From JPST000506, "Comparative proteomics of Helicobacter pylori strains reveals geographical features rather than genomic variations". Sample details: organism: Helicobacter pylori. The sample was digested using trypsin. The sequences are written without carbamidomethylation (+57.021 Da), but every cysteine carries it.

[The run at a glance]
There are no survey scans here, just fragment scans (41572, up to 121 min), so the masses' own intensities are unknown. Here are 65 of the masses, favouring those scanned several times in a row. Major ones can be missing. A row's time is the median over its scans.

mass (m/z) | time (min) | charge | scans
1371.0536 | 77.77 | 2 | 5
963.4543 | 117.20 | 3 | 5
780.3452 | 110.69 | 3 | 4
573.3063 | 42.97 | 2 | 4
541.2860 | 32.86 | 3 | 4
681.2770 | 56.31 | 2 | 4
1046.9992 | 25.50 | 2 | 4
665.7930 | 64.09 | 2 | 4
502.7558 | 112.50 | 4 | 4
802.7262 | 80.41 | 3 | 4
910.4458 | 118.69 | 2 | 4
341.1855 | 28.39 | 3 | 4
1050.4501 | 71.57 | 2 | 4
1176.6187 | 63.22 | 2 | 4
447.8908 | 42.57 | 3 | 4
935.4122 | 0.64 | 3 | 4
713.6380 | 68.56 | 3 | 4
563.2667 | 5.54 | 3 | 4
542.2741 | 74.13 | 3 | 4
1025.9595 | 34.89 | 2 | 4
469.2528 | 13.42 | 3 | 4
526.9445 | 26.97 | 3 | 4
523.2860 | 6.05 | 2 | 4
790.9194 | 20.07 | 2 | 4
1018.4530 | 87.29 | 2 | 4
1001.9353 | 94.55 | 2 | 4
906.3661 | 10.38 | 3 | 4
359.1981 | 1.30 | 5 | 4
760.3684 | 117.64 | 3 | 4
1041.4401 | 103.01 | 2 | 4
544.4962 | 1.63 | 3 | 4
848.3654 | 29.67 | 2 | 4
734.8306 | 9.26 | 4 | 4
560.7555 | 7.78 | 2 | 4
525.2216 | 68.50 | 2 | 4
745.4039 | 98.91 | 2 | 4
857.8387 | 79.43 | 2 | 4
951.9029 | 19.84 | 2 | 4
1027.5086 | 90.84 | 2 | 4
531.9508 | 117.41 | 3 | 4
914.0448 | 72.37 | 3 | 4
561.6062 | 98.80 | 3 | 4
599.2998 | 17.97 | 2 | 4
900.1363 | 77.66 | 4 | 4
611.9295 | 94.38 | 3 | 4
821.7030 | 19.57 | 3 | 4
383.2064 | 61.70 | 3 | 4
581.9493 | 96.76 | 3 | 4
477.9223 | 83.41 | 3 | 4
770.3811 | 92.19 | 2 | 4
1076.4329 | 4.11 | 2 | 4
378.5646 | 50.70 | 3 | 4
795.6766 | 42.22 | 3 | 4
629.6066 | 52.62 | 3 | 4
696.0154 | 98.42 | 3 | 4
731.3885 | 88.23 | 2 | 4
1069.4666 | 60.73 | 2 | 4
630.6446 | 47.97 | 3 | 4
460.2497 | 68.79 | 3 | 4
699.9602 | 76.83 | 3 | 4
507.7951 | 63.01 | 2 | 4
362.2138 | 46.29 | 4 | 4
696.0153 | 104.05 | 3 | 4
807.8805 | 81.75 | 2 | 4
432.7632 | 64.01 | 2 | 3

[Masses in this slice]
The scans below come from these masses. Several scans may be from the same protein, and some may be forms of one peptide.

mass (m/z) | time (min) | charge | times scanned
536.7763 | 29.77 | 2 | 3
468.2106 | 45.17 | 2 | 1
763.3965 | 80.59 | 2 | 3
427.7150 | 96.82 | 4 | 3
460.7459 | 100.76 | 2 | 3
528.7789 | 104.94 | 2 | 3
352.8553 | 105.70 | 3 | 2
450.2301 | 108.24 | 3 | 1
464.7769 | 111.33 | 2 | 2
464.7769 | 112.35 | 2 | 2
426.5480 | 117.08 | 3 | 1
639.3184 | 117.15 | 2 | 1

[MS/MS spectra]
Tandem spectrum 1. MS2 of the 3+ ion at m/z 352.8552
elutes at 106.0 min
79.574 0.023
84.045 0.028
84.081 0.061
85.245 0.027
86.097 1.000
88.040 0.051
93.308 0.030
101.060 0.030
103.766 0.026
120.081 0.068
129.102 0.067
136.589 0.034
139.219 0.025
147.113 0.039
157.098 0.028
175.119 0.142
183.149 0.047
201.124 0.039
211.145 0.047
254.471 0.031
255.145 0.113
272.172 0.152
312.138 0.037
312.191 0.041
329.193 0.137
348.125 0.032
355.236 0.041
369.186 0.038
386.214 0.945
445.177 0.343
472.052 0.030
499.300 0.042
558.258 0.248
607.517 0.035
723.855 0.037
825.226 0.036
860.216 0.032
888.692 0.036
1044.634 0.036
Peak annotations: 86.10 (immonium L/I); 88.04 (immonium D); 136.59 (y2^2); 175.12 (y1); 183.15 (a2); 211.15 (b2); 255.15 (y2-NH3); 272.17 (y2); 312.19 (b3); 329.19 (y3); 348.13 (internal TMD); 369.19 (y4-NH3); 386.21 (y4); 445.18 (internal PTMD); 499.30 (y5); 558.26 (b5)
First choice: LPTMDIGGPR (0.99)

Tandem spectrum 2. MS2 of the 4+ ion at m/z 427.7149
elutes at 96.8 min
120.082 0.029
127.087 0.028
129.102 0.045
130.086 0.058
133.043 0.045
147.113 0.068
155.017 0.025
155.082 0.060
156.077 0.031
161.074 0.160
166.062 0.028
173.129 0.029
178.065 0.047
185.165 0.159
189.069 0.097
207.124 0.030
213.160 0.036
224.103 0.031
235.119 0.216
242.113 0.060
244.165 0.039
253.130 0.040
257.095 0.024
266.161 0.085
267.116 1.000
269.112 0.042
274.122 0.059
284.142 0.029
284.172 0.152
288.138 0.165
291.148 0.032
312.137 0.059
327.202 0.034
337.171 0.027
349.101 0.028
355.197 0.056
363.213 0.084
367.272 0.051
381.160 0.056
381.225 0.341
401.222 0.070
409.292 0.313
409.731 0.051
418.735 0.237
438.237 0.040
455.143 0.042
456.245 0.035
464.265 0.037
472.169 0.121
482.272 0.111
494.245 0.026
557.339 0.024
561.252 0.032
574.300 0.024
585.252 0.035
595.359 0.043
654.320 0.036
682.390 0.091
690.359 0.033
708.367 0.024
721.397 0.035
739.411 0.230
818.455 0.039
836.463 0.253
Peak annotations: no assignments
First choice: no reliable match

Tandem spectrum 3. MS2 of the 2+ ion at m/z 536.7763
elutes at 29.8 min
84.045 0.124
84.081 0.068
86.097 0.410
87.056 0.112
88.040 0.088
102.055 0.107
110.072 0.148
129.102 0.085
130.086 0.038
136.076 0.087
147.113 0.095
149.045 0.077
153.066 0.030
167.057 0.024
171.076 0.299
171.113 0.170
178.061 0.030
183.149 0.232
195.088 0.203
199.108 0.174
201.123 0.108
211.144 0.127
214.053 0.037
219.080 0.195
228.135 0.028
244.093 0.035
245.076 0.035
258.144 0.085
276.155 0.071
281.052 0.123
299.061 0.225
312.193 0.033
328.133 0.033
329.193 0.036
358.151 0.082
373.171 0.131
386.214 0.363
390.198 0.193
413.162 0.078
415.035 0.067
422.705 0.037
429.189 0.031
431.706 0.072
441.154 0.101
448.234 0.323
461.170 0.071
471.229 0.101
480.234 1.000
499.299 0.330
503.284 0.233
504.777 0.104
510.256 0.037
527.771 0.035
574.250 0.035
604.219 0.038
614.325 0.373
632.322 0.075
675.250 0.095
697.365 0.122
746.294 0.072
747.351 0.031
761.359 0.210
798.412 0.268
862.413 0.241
Against scan 1, this peptide measures about 15.99 Da heavier. The peaks in common include that scan's b2, b3, y3, y4 and y5. Moved by the same mass: scan 1's b5 to 574.25.
Peak annotations: 86.10 (immonium L/I); 88.04 (immonium D); 171.11 (internal IG); 183.15 (a2); 199.11 (internal PT); 211.14 (b2); 228.14 (internal IGG); 312.19 (b3); 329.19 (y3); 386.21 (y4); 422.71 (y8-H2O^2); 431.71 (y8^2); 448.23 (y9-CH4SO^2); 461.17 (internal PTM[Oxidation]D); 471.23 (y9-H2O^2); 480.23 (y9^2); 499.30 (y5); 504.78 (prec-CH4SO^2); 510.26 (b5-CH4SO); 527.77 (prec-H2O^2); 574.25 (b5); 614.33 (y6); 697.37 (y7-CH4SO); 761.36 (y7); 798.41 (y8-CH4SO); 862.41 (y8)
First choice: LPTM[Oxidation]DIGGPR (0.99)

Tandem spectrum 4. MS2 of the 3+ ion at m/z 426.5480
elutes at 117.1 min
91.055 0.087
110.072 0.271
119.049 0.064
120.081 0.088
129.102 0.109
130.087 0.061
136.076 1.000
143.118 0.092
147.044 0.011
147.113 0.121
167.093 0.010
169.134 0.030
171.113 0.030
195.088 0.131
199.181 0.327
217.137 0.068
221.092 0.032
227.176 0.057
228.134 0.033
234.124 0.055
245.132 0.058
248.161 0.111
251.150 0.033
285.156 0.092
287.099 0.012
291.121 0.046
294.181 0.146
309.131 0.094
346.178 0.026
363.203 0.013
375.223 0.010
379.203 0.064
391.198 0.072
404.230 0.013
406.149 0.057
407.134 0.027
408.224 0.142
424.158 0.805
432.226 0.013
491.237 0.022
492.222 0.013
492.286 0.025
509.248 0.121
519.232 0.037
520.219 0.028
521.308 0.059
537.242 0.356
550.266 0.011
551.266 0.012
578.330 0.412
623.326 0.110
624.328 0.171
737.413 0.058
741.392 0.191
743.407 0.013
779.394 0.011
Peak annotations: 110.07 (immonium H); 120.08 (immonium F); 129.10 (y1-H2O); 130.09 (y1-NH3); 136.08 (immonium Y); 143.12 (internal GL-CO); 147.11 (y1); 167.09 (a2); 171.11 (internal GL); 195.09 (b2); 221.09 (internal YG); 228.13 (internal LN); 285.16 (internal GLN); 287.10 (internal GND); 291.12 (b3-H2O); 294.18 (y2); 309.13 (b3); 391.20 (y3-NH3); 406.15 (b4-H2O); 407.13 (b4-NH3); 408.22 (y3); 424.16 (b4); 432.23 (internal GLNF); 509.25 (a5); 519.23 (b5-H2O); 520.22 (b5-NH3); 521.31 (y4); 537.24 (b5); 578.33 (y5); 741.39 (y6)
First choice: HGNDLYGLNFK (0.99)

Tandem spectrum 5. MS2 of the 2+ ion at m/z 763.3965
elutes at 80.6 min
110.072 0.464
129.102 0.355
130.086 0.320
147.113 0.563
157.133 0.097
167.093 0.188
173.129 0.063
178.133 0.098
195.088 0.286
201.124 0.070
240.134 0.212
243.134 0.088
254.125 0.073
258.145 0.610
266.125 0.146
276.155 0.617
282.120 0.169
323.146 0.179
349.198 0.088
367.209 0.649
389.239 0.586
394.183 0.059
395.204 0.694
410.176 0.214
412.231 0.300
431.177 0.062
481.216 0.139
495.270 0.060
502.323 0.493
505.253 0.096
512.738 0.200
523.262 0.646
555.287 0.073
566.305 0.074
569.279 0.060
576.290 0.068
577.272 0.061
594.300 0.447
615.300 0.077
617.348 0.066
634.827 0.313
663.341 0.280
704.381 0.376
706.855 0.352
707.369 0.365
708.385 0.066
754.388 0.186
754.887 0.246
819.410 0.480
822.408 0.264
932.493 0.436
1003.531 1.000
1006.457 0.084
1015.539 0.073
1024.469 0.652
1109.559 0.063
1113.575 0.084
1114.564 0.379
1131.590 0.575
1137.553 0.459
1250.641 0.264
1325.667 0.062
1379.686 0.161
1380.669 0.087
Peak annotations: 110.07 (immonium H); 129.10 (y1-H2O); 130.09 (y1-NH3); 147.11 (y1); 167.09 (internal GH-CO); 173.13 (a2); 195.09 (internal GH); 201.12 (b2); 240.13 (b3-H2O); 243.13 (internal LE); 258.15 (b3); 266.13 (internal HQ); 276.16 (y2); 282.12 (internal SGH); 323.15 (internal GHQ); 367.21 (a4); 389.24 (y3); 394.18 (internal GHQA); 395.20 (b4); 410.18 (internal SGHQ); 431.18 (internal LDSD); 495.27 (a5); 502.32 (y4); 505.25 (b5-H2O); 512.74 (b10^2); 523.26 (b5); 566.31 (a6); 569.28 (b11^2); 576.29 (b6-H2O); 577.27 (b6-NH3); 594.30 (b6); 617.35 (y5); 634.83 (y11^2); 663.34 (y12^2); 704.38 (y6); 706.86 (y13^2); 754.39 (prec-H2O^2); 754.89 (prec-NH3^2); 819.41 (y7); 822.41 (b8); 932.49 (y8); 1003.53 (y9); 1006.46 (b10-H2O); 1024.47 (b10); 1109.56 (a11); 1113.58 (y10-H2O); 1114.56 (y10-NH3); 1131.59 (y10); 1137.55 (b11); 1250.64 (b12); 1325.67 (y12); 1379.69 (b13)
First choice: ISGHQALDSDILEK (0.99)

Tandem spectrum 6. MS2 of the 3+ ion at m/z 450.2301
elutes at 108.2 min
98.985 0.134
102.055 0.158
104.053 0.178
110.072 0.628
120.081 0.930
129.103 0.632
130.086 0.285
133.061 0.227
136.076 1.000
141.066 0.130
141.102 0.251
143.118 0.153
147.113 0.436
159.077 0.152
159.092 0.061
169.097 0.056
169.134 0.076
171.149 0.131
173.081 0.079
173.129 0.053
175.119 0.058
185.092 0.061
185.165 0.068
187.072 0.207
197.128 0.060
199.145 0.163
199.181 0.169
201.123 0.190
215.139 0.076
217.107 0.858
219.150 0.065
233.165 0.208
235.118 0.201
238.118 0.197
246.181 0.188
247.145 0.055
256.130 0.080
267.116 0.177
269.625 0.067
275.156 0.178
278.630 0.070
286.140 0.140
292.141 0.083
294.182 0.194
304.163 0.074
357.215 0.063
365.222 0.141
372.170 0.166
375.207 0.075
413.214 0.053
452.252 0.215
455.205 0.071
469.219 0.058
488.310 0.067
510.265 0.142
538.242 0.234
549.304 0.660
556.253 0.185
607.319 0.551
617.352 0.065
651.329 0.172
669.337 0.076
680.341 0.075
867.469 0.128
Peak annotations: 104.05 (immonium M); 110.07 (immonium H); 120.08 (immonium F); 129.10 (y1-H2O); 130.09 (y1-NH3); 136.08 (immonium Y); 141.07 (internal SA-H2O); 147.11 (y1); 159.08 (internal SA); 185.09 (internal PS); 197.13 (internal TI-H2O); 215.14 (internal TI); 238.12 (internal PSA-H2O); 256.13 (internal PSA); 269.63 (b5-H2O^2); 275.16 (y5^2); 278.63 (b5^2); 292.14 (b3); 294.18 (y2); 365.22 (y3); 452.25 (y4); 455.21 (b4); 538.24 (b5-H2O); 549.30 (y5); 556.25 (b5); 651.33 (b6-H2O); 669.34 (b6); 680.34 (y6)
First choice: PGHYTIMPSAFK (0.99)

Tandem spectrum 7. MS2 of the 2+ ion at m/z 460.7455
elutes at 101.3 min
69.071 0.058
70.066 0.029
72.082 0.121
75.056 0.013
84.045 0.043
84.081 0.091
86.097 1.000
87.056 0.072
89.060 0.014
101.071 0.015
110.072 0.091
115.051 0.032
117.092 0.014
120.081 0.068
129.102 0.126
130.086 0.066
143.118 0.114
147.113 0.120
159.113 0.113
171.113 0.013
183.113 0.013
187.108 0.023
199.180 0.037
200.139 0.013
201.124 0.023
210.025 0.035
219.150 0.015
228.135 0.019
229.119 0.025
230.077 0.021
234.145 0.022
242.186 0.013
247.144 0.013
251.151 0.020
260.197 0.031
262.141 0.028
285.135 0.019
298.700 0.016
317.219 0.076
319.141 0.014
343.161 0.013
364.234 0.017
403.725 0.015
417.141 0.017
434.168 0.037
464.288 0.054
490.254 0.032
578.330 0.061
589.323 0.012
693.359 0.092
Peak annotations: 84.08 (immonium K-NH3); 86.10 (immonium L/I); 87.06 (a2); 115.05 (b2); 120.08 (immonium F); 129.10 (y1-H2O); 130.09 (y1-NH3); 143.12 (internal GI-CO); 147.11 (y1); 171.11 (internal GI); 200.14 (a3); 201.12 (internal ID-CO); 228.14 (b3); 229.12 (internal ID); 230.08 (internal DN); 242.19 (y2-H2O); 260.20 (y2); 317.22 (y3); 319.14 (internal NFG); 343.16 (b4); 403.73 (y7^2); 434.17 (internal DNFG); 464.29 (y4); 578.33 (y5); 693.36 (y6)
First choice: GGIDNFGLK (0.99)

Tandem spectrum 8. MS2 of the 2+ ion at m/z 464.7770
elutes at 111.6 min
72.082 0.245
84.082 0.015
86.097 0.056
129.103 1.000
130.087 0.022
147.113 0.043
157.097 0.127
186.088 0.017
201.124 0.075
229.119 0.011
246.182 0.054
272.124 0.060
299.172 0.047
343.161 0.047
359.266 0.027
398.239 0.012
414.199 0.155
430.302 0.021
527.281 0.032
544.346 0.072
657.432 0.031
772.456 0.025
Peak annotations: 72.08 (immonium V); 84.08 (immonium K-NH3); 86.10 (immonium L/I); 129.10 (a2); 130.09 (y1-NH3); 147.11 (y1); 157.10 (b2); 186.09 (internal NA); 201.12 (internal DI-CO); 229.12 (internal DI); 246.18 (y2); 272.12 (b3); 299.17 (internal INA); 343.16 (internal DIN); 359.27 (y3); 398.24 (internal NAIV); 414.20 (internal DINA); 430.30 (y4); 544.35 (y5); 657.43 (y6); 772.46 (y7)
First choice: GVDINAIVK (0.99)

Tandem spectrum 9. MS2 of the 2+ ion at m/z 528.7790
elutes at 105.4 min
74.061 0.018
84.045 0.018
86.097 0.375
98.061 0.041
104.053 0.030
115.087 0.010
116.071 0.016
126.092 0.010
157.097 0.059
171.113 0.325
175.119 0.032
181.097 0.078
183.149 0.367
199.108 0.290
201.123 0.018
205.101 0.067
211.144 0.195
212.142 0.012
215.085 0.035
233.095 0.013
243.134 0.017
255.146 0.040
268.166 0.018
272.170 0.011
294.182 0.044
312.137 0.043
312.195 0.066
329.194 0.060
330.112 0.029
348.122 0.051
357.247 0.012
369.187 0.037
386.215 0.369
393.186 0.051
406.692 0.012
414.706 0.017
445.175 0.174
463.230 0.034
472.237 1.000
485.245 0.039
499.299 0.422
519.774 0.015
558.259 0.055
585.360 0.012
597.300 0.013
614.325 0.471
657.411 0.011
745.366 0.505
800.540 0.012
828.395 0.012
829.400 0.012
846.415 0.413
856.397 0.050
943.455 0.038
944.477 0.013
The same neutral mass as scan 1, in a different charge state. Shared peaks include that scan's b2, b3, b5, y1, y2, y3, y4 and y5.
Peak annotations: 74.06 (immonium T); 86.10 (immonium L/I); 104.05 (immonium M); 171.11 (internal IG); 175.12 (y1); 181.10 (internal PT-H2O); 183.15 (a2); 199.11 (internal PT); 205.10 (internal TM-CO); 211.14 (b2); 215.09 (internal TM-H2O); 233.10 (internal TM); 255.15 (y2-NH3); 272.17 (y2); 294.18 (b3-H2O); 312.20 (b3); 329.19 (y3); 330.11 (internal TMD-H2O); 348.12 (internal TMD); 369.19 (y4-NH3); 386.22 (y4); 414.71 (y8-H2O^2); 445.18 (internal PTMD); 463.23 (y9-H2O^2); 472.24 (y9^2); 499.30 (y5); 519.77 (prec-H2O^2); 558.26 (b5); 597.30 (y6-NH3); 614.33 (y6); 745.37 (y7); 846.42 (y8)
First choice: LPTMDIGGPR (0.99)

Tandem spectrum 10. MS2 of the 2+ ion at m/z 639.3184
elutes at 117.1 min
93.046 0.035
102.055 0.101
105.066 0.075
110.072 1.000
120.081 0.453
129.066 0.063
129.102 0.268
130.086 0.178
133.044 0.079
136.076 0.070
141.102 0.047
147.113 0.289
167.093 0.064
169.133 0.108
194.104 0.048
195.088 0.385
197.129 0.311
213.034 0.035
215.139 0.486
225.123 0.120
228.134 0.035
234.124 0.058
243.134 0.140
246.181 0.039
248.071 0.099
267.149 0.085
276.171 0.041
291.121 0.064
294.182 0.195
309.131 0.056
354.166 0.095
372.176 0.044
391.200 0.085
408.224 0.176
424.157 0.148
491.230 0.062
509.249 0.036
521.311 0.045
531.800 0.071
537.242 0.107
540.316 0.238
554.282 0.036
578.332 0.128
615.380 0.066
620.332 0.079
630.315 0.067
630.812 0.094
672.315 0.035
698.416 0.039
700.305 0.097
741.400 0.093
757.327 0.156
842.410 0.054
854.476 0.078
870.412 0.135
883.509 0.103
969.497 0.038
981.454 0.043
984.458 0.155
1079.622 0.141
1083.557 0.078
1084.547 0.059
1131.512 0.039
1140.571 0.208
Same neutral mass as scan 4, in a different charge state and at about the same time. Recurring here: scan 4's b4, b5, y1, y2, y3, y4, y5 and y6.
Peak annotations: 110.07 (immonium H); 120.08 (immonium F); 129.10 (y1-H2O); 130.09 (y1-NH3); 136.08 (immonium Y); 147.11 (y1); 167.09 (a2); 195.09 (b2); 228.13 (internal LN); 276.17 (y2-H2O); 291.12 (b3-H2O); 294.18 (y2); 309.13 (b3); 391.20 (y3-NH3); 408.22 (y3); 424.16 (b4); 509.25 (a5); 521.31 (y4); 537.24 (b5); 578.33 (y5); 630.32 (prec-H2O^2); 630.81 (prec-NH3^2); 672.32 (a6); 700.31 (b6); 741.40 (y6); 757.33 (b7); 854.48 (y7); 870.41 (b8); 969.50 (y8); 984.46 (b9); 1083.56 (y9); 1131.51 (b10); 1140.57 (y10)
First choice: HGNDLYGLNFK (0.99)

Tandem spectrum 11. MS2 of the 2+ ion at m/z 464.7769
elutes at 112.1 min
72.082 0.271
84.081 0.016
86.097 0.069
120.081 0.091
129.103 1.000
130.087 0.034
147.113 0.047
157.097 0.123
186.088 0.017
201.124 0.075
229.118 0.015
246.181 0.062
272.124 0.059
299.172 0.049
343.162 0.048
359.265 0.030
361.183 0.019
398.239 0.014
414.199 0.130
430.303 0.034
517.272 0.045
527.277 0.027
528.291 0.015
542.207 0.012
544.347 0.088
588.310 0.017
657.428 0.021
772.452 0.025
The same precursor as scan 8. Shared peaks include scan 8's b3, y1, y2, y3, y4, y5, y6 and y7.
Peak annotations: 72.08 (immonium V); 84.08 (immonium K-NH3); 86.10 (immonium L/I); 129.10 (a2); 130.09 (y1-NH3); 147.11 (y1); 157.10 (b2); 186.09 (internal NA); 201.12 (internal DI-CO); 229.12 (internal DI); 246.18 (y2); 272.12 (b3); 299.17 (internal INA); 343.16 (internal DIN); 359.27 (y3); 398.24 (internal NAIV); 414.20 (internal DINA); 430.30 (y4); 544.35 (y5); 657.43 (y6); 772.45 (y7)
First choice: GVDINAIVK (0.99)

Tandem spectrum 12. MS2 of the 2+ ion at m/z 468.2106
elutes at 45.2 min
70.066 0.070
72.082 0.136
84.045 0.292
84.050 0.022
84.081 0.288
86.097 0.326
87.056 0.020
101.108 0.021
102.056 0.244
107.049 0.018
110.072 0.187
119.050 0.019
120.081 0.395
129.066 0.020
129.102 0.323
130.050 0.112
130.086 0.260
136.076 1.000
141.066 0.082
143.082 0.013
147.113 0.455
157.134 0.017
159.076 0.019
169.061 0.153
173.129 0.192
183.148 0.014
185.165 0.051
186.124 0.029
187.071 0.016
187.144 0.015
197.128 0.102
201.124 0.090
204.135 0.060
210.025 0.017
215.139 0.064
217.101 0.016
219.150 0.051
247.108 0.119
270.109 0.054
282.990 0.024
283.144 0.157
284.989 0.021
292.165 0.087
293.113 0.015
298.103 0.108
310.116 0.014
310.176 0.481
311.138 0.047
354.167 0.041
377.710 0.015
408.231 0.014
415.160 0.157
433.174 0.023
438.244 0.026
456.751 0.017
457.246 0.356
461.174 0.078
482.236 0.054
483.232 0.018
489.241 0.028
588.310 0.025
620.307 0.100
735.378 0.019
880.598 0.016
Peak annotations: 84.05 (immonium E-H2O); 84.08 (immonium K-NH3); 101.11 (immonium K); 102.06 (a1); 120.08 (immonium F); 129.10 (y1-H2O); 130.09 (y1-NH3); 136.08 (immonium Y); 147.11 (y1); 159.08 (a2); 169.06 (b2-H2O); 187.07 (b2); 283.14 (internal YF-CO); 292.17 (y2-H2O); 293.11 (internal EY); 298.10 (b3-H2O); 310.18 (y2); 311.14 (internal YF); 457.25 (y3); 620.31 (y4)
First choice: EGEYFYK (0.99)

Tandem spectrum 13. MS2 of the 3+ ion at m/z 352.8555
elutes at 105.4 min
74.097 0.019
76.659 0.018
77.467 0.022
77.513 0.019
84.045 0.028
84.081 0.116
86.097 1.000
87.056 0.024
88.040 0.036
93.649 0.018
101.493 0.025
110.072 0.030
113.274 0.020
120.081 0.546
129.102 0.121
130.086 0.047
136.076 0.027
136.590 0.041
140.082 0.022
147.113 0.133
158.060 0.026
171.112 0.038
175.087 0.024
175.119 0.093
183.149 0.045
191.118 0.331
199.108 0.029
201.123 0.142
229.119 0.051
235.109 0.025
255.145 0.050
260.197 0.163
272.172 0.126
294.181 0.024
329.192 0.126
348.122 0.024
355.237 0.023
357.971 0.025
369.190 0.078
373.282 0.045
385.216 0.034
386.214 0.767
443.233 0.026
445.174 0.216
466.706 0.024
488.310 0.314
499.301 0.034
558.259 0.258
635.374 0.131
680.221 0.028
The same precursor as scan 1. The peaks in common include that scan's b5, y1, y2, y2^2, y3, y4 and y5.
Peak annotations: 86.10 (immonium L/I); 88.04 (immonium D); 136.59 (y2^2); 171.11 (internal IG); 175.12 (y1); 183.15 (a2); 199.11 (internal PT); 201.12 (internal DI-CO); 229.12 (internal DI); 255.15 (y2-NH3); 272.17 (y2); 294.18 (b3-H2O); 329.19 (y3); 348.12 (internal TMD); 369.19 (y4-NH3); 386.21 (y4); 443.23 (b4); 445.17 (internal PTMD); 499.30 (y5); 558.26 (b5)
First choice: LPTMDIGGPR (0.99)

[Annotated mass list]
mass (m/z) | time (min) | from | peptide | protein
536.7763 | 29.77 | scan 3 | LPTM[Oxidation]DIGGPR | ABC transporter substrate-binding protein (A0AAE7TS00)
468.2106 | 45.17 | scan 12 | EGEYFYK | rimO
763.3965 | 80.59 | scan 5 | ISGHQALDSDILEK | ABC transporter substrate-binding protein (A0AAE7TS00)
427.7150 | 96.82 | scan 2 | unknown | -
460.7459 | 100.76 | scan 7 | GGIDNFGLK | ABC transporter substrate-binding protein (A0AAE7TS00)
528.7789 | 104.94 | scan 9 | LPTMDIGGPR | ABC transporter substrate-binding protein (A0AAE7TS00)
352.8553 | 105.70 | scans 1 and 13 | LPTMDIGGPR | ABC transporter substrate-binding protein (A0AAE7TS00)
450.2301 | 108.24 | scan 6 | PGHYTIMPSAFK | rimO
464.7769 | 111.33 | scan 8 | GVDINAIVK | ABC transporter substrate-binding protein (A0AAE7TS00)
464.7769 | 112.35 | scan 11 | GVDINAIVK | ABC transporter substrate-binding protein (A0AAE7TS00)
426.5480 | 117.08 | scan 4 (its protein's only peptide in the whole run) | HGNDLYGLNFK | Outer membrane beta-barrel protein (A0A1A9GTB0) (rests on one peptide)
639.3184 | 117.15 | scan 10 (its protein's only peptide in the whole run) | HGNDLYGLNFK | Outer membrane beta-barrel protein (A0A1A9GTB0) (rests on one peptide)

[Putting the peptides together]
- Scans 1, 3, 5, 7, 8, 9, 11 and 13: 4 peptides of ABC transporter substrate-binding protein (HG562_07875, A0AAE7TS00). These scans cover residues 200-222, 277-286 and 305-313 of its 333 residues.
- Scans 6 and 12: 2 peptides of Ribosomal protein uS12 methylthiotransferase RimO (rimO, A0A4Y4WVT5). These scans cover residues 383-389 and 416-427 of its 439 residues.